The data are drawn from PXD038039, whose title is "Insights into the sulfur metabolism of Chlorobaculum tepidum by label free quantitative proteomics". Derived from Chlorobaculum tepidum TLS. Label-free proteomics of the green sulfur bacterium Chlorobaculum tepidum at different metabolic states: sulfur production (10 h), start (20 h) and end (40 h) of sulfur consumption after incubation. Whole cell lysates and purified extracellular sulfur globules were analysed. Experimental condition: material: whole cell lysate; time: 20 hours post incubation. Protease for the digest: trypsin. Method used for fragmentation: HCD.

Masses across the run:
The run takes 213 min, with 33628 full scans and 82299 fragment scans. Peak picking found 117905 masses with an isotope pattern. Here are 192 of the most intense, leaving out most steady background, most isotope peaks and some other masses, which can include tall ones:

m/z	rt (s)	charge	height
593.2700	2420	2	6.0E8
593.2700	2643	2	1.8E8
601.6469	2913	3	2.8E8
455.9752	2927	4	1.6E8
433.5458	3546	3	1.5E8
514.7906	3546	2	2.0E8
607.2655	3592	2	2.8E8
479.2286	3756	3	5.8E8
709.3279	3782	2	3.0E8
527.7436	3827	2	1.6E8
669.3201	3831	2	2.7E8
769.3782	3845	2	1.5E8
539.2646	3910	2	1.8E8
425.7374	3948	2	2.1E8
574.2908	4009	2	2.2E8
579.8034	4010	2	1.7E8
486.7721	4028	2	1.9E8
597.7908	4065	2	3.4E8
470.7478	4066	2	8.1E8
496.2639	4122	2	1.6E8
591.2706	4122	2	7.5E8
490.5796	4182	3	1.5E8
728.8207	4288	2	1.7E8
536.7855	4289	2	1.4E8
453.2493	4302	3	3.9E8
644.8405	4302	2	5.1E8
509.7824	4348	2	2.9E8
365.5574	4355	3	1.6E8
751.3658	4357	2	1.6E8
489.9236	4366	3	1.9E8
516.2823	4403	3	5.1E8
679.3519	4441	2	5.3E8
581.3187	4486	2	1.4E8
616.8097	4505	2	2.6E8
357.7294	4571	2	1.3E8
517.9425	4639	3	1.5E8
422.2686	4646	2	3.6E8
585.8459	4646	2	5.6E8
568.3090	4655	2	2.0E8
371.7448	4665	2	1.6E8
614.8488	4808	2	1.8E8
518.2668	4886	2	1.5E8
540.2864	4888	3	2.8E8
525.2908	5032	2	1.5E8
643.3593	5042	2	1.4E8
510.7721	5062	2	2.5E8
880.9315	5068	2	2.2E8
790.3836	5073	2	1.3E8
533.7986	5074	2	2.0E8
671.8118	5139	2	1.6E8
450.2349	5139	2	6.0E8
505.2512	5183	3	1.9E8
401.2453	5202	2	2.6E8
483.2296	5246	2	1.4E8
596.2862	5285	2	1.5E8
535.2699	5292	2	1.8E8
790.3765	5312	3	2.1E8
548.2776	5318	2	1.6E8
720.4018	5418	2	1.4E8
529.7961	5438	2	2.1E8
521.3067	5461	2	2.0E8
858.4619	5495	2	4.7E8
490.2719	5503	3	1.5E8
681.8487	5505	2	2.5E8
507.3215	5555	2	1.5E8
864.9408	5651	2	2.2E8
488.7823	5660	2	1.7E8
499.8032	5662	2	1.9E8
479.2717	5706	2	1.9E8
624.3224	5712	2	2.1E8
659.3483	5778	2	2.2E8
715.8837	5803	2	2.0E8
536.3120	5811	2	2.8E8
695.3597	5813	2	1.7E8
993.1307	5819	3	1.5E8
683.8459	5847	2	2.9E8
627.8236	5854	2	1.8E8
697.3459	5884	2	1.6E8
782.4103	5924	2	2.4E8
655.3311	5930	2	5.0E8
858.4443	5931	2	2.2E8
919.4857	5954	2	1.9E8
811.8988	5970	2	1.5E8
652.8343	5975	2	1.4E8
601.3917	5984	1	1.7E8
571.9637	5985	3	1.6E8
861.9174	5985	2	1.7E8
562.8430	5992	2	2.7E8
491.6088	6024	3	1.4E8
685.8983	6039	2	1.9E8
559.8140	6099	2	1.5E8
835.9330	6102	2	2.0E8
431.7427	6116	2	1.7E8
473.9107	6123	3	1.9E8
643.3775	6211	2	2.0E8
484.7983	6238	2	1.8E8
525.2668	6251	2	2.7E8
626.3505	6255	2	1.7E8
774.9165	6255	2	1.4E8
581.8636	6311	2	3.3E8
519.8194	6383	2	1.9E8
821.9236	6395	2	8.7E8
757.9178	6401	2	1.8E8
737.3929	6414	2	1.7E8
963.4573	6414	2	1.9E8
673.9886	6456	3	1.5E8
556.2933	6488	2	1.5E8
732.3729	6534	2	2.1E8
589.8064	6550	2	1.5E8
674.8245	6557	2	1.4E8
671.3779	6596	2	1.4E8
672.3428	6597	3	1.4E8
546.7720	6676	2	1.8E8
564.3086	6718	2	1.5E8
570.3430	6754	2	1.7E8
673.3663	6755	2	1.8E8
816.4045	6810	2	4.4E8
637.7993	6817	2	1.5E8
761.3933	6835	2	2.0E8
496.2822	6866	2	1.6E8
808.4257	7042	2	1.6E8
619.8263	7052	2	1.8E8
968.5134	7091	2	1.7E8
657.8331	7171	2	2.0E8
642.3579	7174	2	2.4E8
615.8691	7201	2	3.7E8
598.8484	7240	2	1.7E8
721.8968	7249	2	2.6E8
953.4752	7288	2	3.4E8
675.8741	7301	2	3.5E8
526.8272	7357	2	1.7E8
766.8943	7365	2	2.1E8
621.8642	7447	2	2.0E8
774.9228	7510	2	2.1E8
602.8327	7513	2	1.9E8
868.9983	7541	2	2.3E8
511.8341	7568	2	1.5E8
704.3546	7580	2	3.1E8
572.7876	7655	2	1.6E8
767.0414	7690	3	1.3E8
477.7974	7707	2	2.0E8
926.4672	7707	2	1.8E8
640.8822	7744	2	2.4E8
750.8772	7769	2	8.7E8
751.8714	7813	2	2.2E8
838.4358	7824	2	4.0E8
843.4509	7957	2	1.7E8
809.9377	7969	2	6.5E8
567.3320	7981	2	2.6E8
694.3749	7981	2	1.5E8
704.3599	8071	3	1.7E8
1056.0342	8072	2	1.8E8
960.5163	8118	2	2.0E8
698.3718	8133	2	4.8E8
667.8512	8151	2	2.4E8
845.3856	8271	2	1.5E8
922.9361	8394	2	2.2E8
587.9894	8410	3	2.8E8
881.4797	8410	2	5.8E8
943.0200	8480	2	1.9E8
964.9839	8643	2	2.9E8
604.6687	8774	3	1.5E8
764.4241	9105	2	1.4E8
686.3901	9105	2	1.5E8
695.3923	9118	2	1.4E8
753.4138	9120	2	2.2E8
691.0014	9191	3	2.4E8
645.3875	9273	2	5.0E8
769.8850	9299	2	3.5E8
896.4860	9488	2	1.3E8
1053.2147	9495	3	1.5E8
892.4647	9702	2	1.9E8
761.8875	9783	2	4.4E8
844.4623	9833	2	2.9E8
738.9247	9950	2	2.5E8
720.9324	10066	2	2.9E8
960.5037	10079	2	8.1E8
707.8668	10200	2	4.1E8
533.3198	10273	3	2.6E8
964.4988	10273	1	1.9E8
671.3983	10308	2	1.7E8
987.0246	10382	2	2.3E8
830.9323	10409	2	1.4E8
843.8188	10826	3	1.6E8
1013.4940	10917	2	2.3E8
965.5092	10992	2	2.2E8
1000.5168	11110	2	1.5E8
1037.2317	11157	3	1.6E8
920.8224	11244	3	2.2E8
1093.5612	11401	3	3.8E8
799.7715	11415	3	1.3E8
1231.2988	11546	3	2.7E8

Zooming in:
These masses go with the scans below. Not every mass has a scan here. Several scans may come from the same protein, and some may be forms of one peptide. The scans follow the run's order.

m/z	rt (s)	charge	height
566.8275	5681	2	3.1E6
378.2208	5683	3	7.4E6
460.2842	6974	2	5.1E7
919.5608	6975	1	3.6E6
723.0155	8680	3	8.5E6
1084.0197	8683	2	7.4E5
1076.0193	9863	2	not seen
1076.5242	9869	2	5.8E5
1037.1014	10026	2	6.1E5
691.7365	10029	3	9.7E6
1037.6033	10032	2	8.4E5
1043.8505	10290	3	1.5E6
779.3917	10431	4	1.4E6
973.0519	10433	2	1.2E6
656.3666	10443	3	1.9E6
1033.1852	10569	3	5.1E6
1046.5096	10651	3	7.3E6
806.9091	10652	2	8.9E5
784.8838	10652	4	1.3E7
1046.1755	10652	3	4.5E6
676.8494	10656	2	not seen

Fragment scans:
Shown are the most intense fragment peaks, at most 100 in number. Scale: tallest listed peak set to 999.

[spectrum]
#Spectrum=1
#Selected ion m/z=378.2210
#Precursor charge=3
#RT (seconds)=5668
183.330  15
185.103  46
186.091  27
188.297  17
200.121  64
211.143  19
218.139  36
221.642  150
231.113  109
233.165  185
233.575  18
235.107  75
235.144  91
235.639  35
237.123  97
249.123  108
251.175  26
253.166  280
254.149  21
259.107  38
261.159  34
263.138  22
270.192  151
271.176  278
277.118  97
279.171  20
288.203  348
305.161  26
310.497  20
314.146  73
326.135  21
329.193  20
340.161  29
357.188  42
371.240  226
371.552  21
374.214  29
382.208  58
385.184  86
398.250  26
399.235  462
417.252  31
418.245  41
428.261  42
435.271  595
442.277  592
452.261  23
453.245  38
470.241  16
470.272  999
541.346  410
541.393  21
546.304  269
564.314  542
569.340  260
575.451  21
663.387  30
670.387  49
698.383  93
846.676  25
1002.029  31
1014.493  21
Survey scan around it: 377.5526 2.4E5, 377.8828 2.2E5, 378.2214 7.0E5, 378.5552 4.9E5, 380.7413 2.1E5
Sequence: IREAVEFIR
Chance of being right: 99%
Lower-ranked matches: none close
Protein: Purine nucleoside phosphorylase (deoD, Q8KBH2)
Annotated peaks:
470.27  b4
435.27  y3
442.28  a4
564.31  y4
399.24  b3
541.35  a5
288.20  y2
253.17  b2-NH3
271.18  y2-NH3
546.30  y4-H2O
569.34  b5
371.24  a3
233.17  int FI-CO
270.19  b2
249.12  int EF-CO
277.12  int EF
698.38  b6
200.12  b3++
382.21  b3-NH3
670.39  a6
357.19  int REA
418.25  y3-NH3
453.25  b4-NH3
259.11  int EF-H2O
218.14  y3++
235.64  b4++
261.16  int FI
663.39  y5
452.26  b4-H2O

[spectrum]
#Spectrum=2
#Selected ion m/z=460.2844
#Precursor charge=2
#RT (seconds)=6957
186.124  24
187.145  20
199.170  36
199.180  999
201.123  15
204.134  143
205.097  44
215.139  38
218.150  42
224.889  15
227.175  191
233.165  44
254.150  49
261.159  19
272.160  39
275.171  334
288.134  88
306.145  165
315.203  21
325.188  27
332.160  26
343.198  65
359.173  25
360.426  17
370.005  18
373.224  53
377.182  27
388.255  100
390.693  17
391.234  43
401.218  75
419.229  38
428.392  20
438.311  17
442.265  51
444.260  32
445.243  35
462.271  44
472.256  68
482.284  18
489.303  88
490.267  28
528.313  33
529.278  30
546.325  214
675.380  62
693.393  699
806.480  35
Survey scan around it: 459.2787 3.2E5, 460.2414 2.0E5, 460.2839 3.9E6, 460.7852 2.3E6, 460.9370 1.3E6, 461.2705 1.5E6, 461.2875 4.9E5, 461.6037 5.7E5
Sequence: LIFGTLAGK
Chance of being right: 99%
Lower-ranked matches: none close
Protein: Purine nucleoside phosphorylase (deoD, Q8KBH2)
Annotated peaks:
199.18  a2
693.39  y7
275.17  y3
546.33  y6
227.18  b2
306.15  int FGT
204.13  y2
388.26  y4
288.13  int FGT-H2O
489.30  y5
343.20  int GTLA
675.38  y7-H2O
254.15  int GTL-H2O
205.10  int FG
233.17  int IF-CO
272.16  int GTL
215.14  int TL
419.23  int IFGT
806.48  y8
528.31  y6-H2O
186.12  y2-H2O
187.15  int TL-CO
261.16  int IF

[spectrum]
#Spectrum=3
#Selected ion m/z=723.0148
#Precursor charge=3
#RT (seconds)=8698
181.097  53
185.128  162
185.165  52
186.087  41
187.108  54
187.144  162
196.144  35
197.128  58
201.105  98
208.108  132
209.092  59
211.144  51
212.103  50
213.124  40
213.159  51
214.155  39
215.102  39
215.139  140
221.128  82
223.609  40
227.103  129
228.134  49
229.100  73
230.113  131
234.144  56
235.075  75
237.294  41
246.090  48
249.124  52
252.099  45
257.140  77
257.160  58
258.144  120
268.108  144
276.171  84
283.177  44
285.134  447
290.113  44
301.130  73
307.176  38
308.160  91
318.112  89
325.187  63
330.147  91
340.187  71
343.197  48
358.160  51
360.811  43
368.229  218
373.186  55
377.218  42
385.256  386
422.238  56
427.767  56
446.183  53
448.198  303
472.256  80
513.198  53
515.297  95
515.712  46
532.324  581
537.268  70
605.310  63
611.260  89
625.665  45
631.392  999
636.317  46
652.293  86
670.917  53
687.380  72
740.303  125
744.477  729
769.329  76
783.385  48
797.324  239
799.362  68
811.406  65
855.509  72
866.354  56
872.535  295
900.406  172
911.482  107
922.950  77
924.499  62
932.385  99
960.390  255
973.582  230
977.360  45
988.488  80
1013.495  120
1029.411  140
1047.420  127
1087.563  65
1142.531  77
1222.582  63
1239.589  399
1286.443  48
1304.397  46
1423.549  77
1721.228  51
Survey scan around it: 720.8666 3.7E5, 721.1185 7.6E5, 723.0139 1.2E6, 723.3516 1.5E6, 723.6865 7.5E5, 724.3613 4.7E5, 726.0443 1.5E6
Sequence: FHYYEGYSM[Oxidation]TQIVFPIR
Chance of being right: 99%
Lower-ranked matches: none close
Protein: Purine nucleoside phosphorylase (deoD, Q8KBH2)
Annotated peaks:
631.39  y5
744.48  y6
532.32  y4
285.13  b2
385.26  y3
448.20  b3
872.54  y7
960.39  b7
797.32  b6
973.58  y8
368.23  y3-NH3
1029.41  b8-H2O
230.11  int TQ
1047.42  b8
740.30  b5
515.30  y4-NH3
611.26  b4
1423.55  b11
257.14  a2
769.33  a6
235.08  int SM[Oxidation]
301.13  int HY
855.51  y7-NH3
513.20  int YYEG
185.17  int IV-CO
213.16  int IV
211.14  int PI
212.10  int TQ-H2O
343.20  int TQI
Probable second peptide in the scan: QPVPMTFKPEITFDDFQK/3 at m/z 723.36, with b3 325.19, b4 422.24, y4 537.27, y5 652.29, y6 799.36, y7 900.41, y8 1013.50, y9 1142.53, y10 1239.59

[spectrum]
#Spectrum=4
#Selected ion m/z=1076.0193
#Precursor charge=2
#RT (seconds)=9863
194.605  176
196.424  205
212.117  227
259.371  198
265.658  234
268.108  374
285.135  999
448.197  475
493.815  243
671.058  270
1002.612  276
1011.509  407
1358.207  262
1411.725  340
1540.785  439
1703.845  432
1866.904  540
Sequence: FHYYEGYSMTQIVFPIR
Chance of being right: 90%
Lower-ranked matches: none close
Protein: Purine nucleoside phosphorylase (deoD, Q8KBH2)
Annotated peaks:
285.14  b2
1866.90  y15
448.20  b3
1540.79  y13
1703.85  y14

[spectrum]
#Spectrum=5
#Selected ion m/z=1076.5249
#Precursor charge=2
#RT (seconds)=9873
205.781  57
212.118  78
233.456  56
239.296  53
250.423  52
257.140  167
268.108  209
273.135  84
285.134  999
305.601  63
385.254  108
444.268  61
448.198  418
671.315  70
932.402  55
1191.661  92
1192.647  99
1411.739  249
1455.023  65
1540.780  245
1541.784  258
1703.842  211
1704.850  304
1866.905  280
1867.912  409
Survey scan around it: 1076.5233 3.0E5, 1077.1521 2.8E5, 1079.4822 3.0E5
Sequence: FHYYEGYSMTQIVFPIR with an M+1 precursor
Chance of being right: 90%
Lower-ranked matches: none close
Protein: Purine nucleoside phosphorylase (deoD, Q8KBH2)
Annotated peaks:
285.13  b2
448.20  b3
1867.91  y15 M+1
1704.85  y14 M+1
1866.91  y15
1541.78  y13 M+1
1411.74  y12
1540.78  y13
1703.84  y14
257.14  a2
385.25  y3
1191.66  y10

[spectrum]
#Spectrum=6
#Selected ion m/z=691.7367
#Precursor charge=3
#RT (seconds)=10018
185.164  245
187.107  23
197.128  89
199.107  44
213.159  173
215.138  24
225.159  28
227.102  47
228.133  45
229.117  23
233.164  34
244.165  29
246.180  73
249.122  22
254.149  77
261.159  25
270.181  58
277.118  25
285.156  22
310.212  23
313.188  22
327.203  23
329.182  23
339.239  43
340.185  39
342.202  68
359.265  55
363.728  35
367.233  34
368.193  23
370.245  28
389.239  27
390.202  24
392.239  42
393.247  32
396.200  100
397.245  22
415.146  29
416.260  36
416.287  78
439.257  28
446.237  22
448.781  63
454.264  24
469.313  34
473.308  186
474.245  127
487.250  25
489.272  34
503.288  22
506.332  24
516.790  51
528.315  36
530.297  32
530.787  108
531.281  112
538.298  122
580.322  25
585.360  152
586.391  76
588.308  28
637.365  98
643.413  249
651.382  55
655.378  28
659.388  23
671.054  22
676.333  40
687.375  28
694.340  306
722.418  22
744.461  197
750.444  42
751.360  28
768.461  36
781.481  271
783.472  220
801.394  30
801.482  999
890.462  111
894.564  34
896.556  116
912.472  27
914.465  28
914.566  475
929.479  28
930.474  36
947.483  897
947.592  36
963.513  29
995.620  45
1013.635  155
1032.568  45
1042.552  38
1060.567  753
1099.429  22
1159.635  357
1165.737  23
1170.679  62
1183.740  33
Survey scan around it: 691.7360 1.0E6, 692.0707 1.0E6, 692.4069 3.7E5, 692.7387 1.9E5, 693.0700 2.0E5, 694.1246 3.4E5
Sequence: KTTAEYPVGIVLGTGLGGLVK
Chance of being right: 99%
Lower-ranked matches: none close
Protein: Purine nucleoside phosphorylase (deoD, Q8KBH2)
Annotated peaks:
801.48  y9
947.48  b9
1060.57  b10
914.57  y10
1159.64  b11
694.34  b6
643.41  y7
783.47  y9-H2O
744.46  y8
473.31  y5
1013.64  y11
474.25  b9++
896.56  y10-H2O
531.28  b5
890.46  b8
530.79  b10++
396.20  b7++
197.13  int PV
416.29  y4
254.15  int PVG
586.39  y6
246.18  y2
448.78  y10-H2O++
270.18  int VGI
359.27  y3
1032.57  a10
995.62  y11-H2O
228.13  int GLG
392.24  y9-H2O++
676.33  b6-H2O
1042.55  b10-H2O
363.73  y8-H2O++
367.23  int PVGI
1183.74  y13
929.48  b9-H2O
580.32  b11++
327.20  int GGLV
329.18  int LGTG
1165.74  y13-H2O
285.16  int GLGG
313.19  b3-H2O
Probable second peptide in the scan: LVEFLPVPVIEK/2 at m/z 691.92, with b2 213.16, b3 342.20, y3 389.24, b4 489.27, y5 585.36, y7 781.48, y8 894.56, y10 1170.68

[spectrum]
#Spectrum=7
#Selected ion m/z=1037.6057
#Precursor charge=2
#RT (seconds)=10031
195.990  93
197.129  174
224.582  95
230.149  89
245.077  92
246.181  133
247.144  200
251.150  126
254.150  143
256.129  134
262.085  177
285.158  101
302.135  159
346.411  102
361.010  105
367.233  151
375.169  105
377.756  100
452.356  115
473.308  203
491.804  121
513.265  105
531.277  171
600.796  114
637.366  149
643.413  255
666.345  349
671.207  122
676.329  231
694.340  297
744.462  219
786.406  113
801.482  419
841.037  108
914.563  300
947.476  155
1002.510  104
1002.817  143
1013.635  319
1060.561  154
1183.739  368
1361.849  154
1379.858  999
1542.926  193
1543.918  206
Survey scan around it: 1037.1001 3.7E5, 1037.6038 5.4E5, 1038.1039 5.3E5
Sequence: KTTAEYPVGIVLGTGLGGLVK with an M+1 precursor
Chance of being right: 99%
Lower-ranked matches: none close
Protein: Purine nucleoside phosphorylase (deoD, Q8KBH2)
Annotated peaks:
1379.86  y15
801.48  y9
1183.74  y13
666.35  a6
1013.64  y11
914.56  y10
694.34  b6
643.41  y7
676.33  b6-H2O
744.46  y8
1543.92  y16 M+1
473.31  y5
1542.93  y16
197.13  int PV
531.28  b5
302.14  int TAE
947.48  b9
1060.56  b10
1361.85  y15-H2O
367.23  int PVGI
254.15  int PVG
246.18  y2
513.27  b5-H2O
285.16  int GLGG
230.15  b2

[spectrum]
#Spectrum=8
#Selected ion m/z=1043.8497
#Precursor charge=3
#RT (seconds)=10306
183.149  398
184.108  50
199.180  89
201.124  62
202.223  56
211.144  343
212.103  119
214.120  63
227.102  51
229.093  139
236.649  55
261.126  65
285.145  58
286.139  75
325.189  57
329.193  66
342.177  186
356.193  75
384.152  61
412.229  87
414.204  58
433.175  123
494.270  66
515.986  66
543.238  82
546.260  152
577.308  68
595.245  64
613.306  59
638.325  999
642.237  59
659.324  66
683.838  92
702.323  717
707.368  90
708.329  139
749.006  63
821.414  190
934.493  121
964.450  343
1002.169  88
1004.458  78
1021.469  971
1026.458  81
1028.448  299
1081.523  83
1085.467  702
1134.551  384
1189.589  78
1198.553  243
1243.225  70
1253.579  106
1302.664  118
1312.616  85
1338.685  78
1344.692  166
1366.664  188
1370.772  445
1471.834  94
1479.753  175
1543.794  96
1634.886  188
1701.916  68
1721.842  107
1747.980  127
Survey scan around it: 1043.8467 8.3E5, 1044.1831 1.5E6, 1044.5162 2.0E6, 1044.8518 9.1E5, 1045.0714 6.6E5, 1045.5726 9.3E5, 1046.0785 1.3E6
Sequence: GDIM[Oxidation]LIDDHINLLGANPLIGPNDPEM[Oxidation]GPR
Chance of being right: 90%
Lower-ranked matches: none close
Protein: Purine nucleoside phosphorylase (deoD, Q8KBH2)
Annotated peaks:
638.33  y6-CH4SO
1021.47  y10-CH4SO
702.32  y6
1085.47  y10
1134.55  y11-CH4SO
964.45  y9-CH4SO
1028.45  y9
1198.55  y11
1366.66  b12
1479.75  b13
1344.69  y13-CH4SO
546.26  b5
433.18  b4
1302.66  b12-CH4SO
1721.84  b16
1253.58  b11
683.84  b12++
412.23  y4-CH4SO
543.24  y10++
1026.46  b9
1189.59  b11-CH4SO
286.14  b3
356.19  int LGAN
329.19  y3
384.15  int GPND
325.19  int NPL

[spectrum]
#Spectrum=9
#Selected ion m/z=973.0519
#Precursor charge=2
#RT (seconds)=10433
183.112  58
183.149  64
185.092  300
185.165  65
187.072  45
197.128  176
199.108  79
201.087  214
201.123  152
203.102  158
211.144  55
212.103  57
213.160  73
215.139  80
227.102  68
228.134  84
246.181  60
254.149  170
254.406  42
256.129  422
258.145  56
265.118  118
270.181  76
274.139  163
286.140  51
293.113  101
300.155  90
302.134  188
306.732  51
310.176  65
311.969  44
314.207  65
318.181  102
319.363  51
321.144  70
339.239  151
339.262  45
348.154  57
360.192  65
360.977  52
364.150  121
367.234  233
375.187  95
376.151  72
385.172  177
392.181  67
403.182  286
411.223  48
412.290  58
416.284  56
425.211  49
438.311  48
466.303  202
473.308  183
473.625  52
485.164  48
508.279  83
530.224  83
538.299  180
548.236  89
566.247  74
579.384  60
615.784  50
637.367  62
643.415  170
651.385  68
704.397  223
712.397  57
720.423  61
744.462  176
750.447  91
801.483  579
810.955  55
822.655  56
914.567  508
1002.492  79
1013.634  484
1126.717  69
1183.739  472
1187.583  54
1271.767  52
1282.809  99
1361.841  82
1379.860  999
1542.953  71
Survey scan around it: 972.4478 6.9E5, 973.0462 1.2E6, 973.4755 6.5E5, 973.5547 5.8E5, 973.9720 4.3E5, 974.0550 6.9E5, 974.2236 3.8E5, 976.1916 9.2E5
Relative to scan 6, the neutral mass is about 128.10 Da lighter. Recurring here: that scan's y4, y5, y7, y8, y9, y10, y11 and y13. Moved by the same mass: scan 6's b5 to 403.18 (b4 here), b6 to 566.25 (b5 here).
Sequence: TTAEYPVGIVLGTGLGGLVK
Chance of being right: 99%
Lower-ranked matches: none close
Protein: Purine nucleoside phosphorylase (deoD, Q8KBH2)
Annotated peaks:
1379.86  y15
801.48  y9
914.57  y10
1013.63  y11
1183.74  y13
256.13  b3-H2O
185.09  b2-H2O
403.18  b4
367.23  int PVGI
201.09  int AE
466.30  int PVGIV
302.13  int TAE
473.31  y5
385.17  b4-H2O
197.13  int PV
744.46  y8
254.15  int PVG
643.42  y7
274.14  b3
203.10  b2
364.15  int AEY
265.12  int EY-CO
293.11  int EY
1282.81  y14
375.19  a4
548.24  b5-H2O
228.13  int GLG
1361.84  y15-H2O
270.18  int VGI
566.25  b5
213.16  int IV
1126.72  y12
360.19  int YPV
185.17  int IV-CO
246.18  y2
579.38  int PVGIVL
416.28  y4

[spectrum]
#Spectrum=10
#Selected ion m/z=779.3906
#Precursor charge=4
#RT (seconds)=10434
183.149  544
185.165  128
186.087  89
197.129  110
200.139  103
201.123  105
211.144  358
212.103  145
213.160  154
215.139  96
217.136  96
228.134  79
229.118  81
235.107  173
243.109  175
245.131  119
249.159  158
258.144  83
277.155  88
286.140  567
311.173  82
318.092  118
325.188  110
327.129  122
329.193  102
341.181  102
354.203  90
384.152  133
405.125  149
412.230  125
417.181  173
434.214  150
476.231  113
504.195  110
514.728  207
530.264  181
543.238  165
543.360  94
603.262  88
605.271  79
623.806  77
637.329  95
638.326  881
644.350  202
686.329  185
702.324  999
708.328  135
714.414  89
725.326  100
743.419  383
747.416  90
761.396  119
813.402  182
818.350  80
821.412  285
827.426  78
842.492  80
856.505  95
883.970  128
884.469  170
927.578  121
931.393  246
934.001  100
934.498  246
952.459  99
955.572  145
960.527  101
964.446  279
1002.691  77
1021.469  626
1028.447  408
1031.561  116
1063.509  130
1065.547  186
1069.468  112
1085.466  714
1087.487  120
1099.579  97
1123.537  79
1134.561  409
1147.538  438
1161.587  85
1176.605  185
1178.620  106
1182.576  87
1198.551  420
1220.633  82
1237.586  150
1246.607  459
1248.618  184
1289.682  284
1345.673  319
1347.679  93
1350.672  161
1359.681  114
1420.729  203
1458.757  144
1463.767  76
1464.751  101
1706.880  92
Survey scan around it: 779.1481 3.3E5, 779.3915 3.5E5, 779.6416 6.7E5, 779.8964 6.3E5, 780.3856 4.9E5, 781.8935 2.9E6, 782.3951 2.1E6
Sequence: GDIMLIDDHINLLGANPLIGPNDPEM[Oxidation]GPR with an M+1 precursor
Chance of being right: 95%
Lower-ranked matches: none close
Protein: Purine nucleoside phosphorylase (deoD, Q8KBH2)
Annotated peaks:
702.32  y6
638.33  y6-CH4SO
1085.47  y10
1021.47  y10-CH4SO
286.14  b3
1198.55  y11
1134.56  y11-CH4SO
1028.45  y9
964.45  y9-CH4SO
931.39  y8
514.73  y9++
530.26  b5
243.11  int GAN
417.18  b4
543.24  y10++
1350.67  b12
1237.59  b11
384.15  int GPND
412.23  y4-CH4SO
327.13  int PND
476.23  y4
325.19  int NPL
329.19  y3
258.14  a3
605.27  y5
1123.54  b10
1463.77  b13

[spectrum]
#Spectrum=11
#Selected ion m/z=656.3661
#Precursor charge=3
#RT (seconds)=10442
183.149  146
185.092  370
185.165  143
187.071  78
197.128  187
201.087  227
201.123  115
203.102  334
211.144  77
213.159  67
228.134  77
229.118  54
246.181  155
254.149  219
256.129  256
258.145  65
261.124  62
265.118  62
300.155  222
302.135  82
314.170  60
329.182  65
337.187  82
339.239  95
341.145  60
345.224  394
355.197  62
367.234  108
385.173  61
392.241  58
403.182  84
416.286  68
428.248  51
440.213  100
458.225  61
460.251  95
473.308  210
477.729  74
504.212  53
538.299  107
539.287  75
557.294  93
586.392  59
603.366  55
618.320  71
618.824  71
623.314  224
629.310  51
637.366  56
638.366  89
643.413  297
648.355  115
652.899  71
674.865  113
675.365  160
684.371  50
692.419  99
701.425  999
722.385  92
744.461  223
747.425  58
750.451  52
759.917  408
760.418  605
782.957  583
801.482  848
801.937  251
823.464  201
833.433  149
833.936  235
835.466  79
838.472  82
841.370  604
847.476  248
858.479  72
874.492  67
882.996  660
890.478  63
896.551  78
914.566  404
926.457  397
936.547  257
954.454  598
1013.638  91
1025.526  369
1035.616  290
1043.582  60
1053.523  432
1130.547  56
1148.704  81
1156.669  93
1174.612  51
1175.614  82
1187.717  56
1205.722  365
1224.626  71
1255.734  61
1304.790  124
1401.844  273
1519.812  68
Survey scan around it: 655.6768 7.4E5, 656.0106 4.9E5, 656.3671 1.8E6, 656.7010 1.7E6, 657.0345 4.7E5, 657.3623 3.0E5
Sequence: not identified

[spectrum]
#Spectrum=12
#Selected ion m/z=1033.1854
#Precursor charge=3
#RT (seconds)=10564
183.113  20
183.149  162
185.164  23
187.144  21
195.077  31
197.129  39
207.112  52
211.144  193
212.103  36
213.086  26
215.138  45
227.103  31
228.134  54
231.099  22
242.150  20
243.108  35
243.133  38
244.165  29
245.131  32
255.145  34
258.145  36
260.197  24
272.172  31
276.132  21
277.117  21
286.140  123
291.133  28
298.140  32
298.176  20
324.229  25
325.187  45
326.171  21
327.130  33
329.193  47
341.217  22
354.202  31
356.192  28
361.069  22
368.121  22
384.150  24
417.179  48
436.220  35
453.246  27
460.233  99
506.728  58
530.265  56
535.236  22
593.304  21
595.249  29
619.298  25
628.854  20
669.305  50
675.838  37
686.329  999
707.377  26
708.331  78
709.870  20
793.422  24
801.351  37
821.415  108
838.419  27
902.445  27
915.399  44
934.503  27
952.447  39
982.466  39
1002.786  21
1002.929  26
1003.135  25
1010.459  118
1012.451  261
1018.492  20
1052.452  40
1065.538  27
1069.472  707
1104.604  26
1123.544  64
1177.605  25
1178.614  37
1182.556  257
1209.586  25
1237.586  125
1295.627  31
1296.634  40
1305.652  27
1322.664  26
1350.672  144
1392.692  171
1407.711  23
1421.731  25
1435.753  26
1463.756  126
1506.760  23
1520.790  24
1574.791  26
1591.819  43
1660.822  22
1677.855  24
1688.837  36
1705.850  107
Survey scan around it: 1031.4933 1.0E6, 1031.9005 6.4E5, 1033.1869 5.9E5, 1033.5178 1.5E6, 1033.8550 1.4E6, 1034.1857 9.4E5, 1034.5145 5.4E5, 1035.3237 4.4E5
Sequence: GDIMLIDDHINLLGANPLIGPNDPEMGPR
Chance of being right: 99%
Lower-ranked matches: none close
Protein: Purine nucleoside phosphorylase (deoD, Q8KBH2)
Annotated peaks:
686.33  y6
1069.47  y10
1012.45  y9
1182.56  y11
211.14  int PL
1392.69  y13
183.15  int PL-CO
1350.67  b12
1463.76  b13
1237.59  b11
286.14  b3
1010.46  b9
1705.85  b16
460.23  y4
1123.54  b10
506.73  y9++
530.27  b5
228.13  int IN
669.31  y6-NH3
417.18  b4
329.19  y3
325.19  int NPL
915.40  y8
1591.82  b15
1052.45  y10-NH3
982.47  a9
675.84  b12++
801.35  y7
212.10  int NP
258.15  a3
1688.84  b16-NH3
243.11  int GAN
255.15  y2-NH3
327.13  int PND
245.13  int IM
227.10  int PE
272.17  y2
356.19  int LGAN
1574.79  b15-NH3
1435.75  a13
213.09  int DP
1209.59  a11
619.30  b11++
324.23  int PLI
1520.79  b14
384.15  int GPND
1677.86  a16
535.24  y10++
341.22  int INL
368.12  int DDH
242.15  int LGA

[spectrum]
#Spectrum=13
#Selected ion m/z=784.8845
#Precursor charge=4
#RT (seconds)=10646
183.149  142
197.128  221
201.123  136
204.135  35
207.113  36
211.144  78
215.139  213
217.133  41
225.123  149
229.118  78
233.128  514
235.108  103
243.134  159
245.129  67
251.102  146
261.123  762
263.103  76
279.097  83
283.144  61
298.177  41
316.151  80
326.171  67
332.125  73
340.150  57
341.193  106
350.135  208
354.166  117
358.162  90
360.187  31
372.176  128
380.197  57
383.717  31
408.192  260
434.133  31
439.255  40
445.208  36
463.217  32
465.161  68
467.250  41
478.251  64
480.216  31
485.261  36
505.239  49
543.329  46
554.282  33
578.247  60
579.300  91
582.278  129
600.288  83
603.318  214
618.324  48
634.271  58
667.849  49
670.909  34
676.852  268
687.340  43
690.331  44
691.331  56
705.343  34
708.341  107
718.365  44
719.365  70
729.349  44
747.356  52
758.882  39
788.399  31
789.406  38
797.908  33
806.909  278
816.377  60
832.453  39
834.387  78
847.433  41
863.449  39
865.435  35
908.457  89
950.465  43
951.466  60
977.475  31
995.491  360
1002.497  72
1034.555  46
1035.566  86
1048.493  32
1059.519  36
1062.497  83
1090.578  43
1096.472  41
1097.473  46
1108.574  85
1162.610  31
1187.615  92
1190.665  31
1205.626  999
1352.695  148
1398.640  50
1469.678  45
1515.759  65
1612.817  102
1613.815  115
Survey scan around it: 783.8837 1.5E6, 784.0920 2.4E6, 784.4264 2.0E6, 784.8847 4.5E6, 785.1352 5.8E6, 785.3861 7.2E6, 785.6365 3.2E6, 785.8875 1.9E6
Sequence: EIEIDFSLDYADIPYFPISTVETHHGK
Chance of being right: 99%
Lower-ranked matches: none close
Protein: Purine nucleoside phosphorylase (deoD, Q8KBH2)
Annotated peaks:
1205.63  y11
261.12  int PY
233.13  int PY-CO
995.49  y9
806.91  y14++
676.85  y12++
408.19  int PYF
603.32  y11++
215.14  a2
350.14  int DFS
243.13  b2
225.12  b2-H2O
1352.70  y12
251.10  int DY-CO
183.15  int IP-CO
201.12  int SL
582.28  b5-H2O
372.18  b3
354.17  b3-H2O
1613.82  y14 M+1
708.34  y6
341.19  y3
235.11  int FS
1612.82  y14
1187.62  y11-H2O
579.30  y5
358.16  int EID
908.46  y8
1108.57  y10
1062.50  b9
279.10  int DY
600.29  b5
316.15  int SLD
834.39  b7
229.12  int ID
211.14  int IP
263.10  int DF
332.13  int DFS-H2O
719.37  a6
465.16  int DYAD
326.17  int DIP
245.13  int FP
1515.76  y13
478.25  y4
816.38  b7-H2O
340.15  int EID-H2O
747.36  b6
667.85  y12-H2O++
690.33  y6-H2O
729.35  b6-H2O
217.13  int FP-CO
467.25  b4-H2O
298.18  int PIS
863.45  y15++
789.41  y7-H2O
207.11  int FS-CO
485.26  b4
204.14  y2
797.91  y14-H2O++
463.22  int IDFS
977.48  y9-H2O
Probable second peptide in the scan: HAPNAQVLLSGVLVYDEPWLK/3 at m/z 783.76, with y4 543.33, b7 718.37, y7 950.47, y9 1162.61

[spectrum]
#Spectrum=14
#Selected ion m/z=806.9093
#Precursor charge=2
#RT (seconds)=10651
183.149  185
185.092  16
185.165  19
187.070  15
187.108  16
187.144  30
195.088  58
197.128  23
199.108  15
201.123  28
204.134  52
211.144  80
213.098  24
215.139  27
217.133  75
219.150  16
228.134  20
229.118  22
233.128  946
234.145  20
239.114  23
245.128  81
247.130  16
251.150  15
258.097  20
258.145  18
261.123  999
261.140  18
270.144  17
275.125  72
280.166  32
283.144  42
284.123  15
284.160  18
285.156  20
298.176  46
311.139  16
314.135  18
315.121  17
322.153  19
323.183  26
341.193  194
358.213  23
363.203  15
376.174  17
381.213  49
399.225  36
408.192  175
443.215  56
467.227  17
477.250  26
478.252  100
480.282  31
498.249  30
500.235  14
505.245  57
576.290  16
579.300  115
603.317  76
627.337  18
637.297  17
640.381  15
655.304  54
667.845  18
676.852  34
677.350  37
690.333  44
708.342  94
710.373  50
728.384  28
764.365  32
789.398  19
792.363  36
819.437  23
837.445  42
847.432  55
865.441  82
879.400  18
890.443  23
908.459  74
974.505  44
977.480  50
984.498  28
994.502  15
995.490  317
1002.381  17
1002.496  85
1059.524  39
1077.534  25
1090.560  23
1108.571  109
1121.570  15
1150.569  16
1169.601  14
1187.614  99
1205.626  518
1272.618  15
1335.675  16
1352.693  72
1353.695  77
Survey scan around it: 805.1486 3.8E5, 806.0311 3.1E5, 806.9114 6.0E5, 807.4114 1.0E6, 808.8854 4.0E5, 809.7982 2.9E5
Compared with scan 13, the neutral mass is about 1523.70 Da lighter. The two peak together, so the shorter may have broken off the longer in the ion source. Recurring here: that scan's y6, y8, y9, y10, y11, y11++, y12 and y12++.
Sequence: PYFPISTVETHHGK
Chance of being right: 99%
Lower-ranked matches: none close
Protein: Purine nucleoside phosphorylase (deoD, Q8KBH2)
Annotated peaks:
261.12  b2
233.13  a2
1205.63  y11
995.49  y9
341.19  y3
183.15  int PI-CO
408.19  b3
579.30  y5
1108.57  y10
478.25  y4
1187.61  y11-H2O
708.34  y6
245.13  int FP
211.14  int PI
1353.70  y12 M+1
603.32  y11++
217.13  int FP-CO
908.46  y8
1352.69  y12
275.13  int HH
195.09  int HG
505.25  b4
204.13  y2
977.48  y9-H2O
298.18  int PIS
690.33  y6-H2O
283.14  int YF-CO
677.35  y12++ M+1
399.23  int PIST
676.85  y12++
280.17  int PIS-H2O
498.25  y9++
201.12  int IS
323.18  y3-H2O
477.25  a4
239.11  int TH
890.44  y8-H2O
358.21  int FPI
1090.56  y10-H2O
229.12  int VE
789.40  y7-H2O
627.34  int PISTVE
667.85  y12-H2O++
376.17  int THH
467.23  int VETH
1335.68  y12-NH3
311.14  int YF
187.11  y2-NH3
247.13  int HH-CO
1272.62  b11

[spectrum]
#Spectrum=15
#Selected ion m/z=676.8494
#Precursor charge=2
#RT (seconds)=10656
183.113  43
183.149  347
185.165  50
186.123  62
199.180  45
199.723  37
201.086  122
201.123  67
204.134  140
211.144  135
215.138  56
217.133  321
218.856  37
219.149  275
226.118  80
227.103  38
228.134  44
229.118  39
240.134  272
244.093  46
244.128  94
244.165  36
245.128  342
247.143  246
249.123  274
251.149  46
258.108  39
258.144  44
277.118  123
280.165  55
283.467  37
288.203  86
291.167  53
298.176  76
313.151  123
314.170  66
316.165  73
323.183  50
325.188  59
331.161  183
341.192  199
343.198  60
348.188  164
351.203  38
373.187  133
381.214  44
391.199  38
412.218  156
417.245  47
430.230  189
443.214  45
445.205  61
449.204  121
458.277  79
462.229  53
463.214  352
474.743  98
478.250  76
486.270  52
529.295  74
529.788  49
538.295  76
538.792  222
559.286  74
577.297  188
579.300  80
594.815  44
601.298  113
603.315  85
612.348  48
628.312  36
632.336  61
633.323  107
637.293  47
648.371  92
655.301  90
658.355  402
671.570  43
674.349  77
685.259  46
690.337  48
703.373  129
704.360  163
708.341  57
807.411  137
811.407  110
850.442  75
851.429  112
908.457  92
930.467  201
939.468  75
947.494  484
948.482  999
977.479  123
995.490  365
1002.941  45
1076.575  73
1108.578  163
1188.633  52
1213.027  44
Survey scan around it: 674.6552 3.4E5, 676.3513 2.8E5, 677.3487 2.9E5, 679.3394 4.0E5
Relative to scan 14, the neutral mass is about 260.12 Da lighter. The peaks in common include scan 14's y3, y4, y5, y6, y8, y9, y10 and y11++. Moved by the same mass: that scan's b4 to 245.13 (b2 here).
Sequence: FPISTVETHHGK
Chance of being right: 99%
Lower-ranked matches: none close
Protein: Purine nucleoside phosphorylase (deoD, Q8KBH2)
Annotated peaks:
995.49  y9
245.13  b2
217.13  a2
341.19  y3
1108.58  y10
204.13  y2
807.41  y7
977.48  y9-H2O
908.46  y8
603.32  y11++
579.30  y5
478.25  y4
186.12  y2-H2O
708.34  y6
323.18  y3-H2O
690.34  y6-H2O

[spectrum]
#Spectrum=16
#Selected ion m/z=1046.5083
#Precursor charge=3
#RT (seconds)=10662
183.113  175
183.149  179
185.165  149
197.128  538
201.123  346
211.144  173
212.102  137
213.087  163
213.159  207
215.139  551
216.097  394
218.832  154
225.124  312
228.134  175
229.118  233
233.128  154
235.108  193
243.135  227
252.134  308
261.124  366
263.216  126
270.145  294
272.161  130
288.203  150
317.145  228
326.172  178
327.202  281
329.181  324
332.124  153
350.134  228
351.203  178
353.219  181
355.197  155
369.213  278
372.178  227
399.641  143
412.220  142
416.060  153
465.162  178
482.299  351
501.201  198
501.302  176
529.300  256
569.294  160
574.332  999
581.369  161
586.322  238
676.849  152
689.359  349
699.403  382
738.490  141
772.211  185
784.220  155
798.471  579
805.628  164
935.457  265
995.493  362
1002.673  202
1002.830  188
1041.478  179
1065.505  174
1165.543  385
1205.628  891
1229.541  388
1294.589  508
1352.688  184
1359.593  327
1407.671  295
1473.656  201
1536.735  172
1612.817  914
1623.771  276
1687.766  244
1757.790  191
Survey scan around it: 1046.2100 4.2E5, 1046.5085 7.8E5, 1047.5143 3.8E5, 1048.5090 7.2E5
Sequence: EIEIDFSLDYADIPYFPISTVETHHGK with an M+1 precursor
Chance of being right: 60%
Lower-ranked matches: none close
Protein: Purine nucleoside phosphorylase (deoD, Q8KBH2), if the peptide is right
Annotated peaks:
1612.82  y14
1205.63  y11
215.14  a2
995.49  y9
225.12  b2-H2O
243.14  b2
372.18  b3
1352.69  y12
676.85  y12++

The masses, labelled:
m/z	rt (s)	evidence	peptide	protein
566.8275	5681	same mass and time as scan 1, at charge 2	IREAVEFIR	deoD
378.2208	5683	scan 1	IREAVEFIR	deoD
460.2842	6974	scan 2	LIFGTLAGK	deoD
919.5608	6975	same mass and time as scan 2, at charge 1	LIFGTLAGK	deoD
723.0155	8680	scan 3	FHYYEGYSM[Oxidation]TQIVFPIR	deoD
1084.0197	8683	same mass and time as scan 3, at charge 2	FHYYEGYSM[Oxidation]TQIVFPIR	deoD
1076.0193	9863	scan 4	FHYYEGYSMTQIVFPIR	deoD
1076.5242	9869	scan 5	FHYYEGYSMTQIVFPIR with an M+1 precursor	deoD
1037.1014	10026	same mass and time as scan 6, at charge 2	KTTAEYPVGIVLGTGLGGLVK	deoD
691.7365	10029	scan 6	KTTAEYPVGIVLGTGLGGLVK	deoD
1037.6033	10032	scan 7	KTTAEYPVGIVLGTGLGGLVK with an M+1 precursor	deoD
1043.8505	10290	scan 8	GDIM[Oxidation]LIDDHINLLGANPLIGPNDPEM[Oxidation]GPR	deoD
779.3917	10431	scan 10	GDIMLIDDHINLLGANPLIGPNDPEM[Oxidation]GPR with an M+1 precursor	deoD
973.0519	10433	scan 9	TTAEYPVGIVLGTGLGGLVK	deoD
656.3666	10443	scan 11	not assigned	-
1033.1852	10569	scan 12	GDIMLIDDHINLLGANPLIGPNDPEMGPR	deoD
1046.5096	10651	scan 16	EIEIDFSLDYADIPYFPISTVETHHGK with an M+1 precursor (uncertain)	deoD, if the peptide is right
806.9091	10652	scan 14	PYFPISTVETHHGK	deoD
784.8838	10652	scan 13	EIEIDFSLDYADIPYFPISTVETHHGK	deoD
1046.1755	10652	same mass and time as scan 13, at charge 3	EIEIDFSLDYADIPYFPISTVETHHGK	deoD
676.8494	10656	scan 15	FPISTVETHHGK	deoD

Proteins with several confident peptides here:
- Scans 1, 2, 3, 4, 5, 6, 7, 8, 9, 10, 12, 13, 14 and 15: 9 peptides of Purine nucleoside phosphorylase (deoD, Q8KBH2). These scans cover residues 8-16, 18-74, 83-99 and 125-153 of its 273 residues. Scan 16 may belong here too.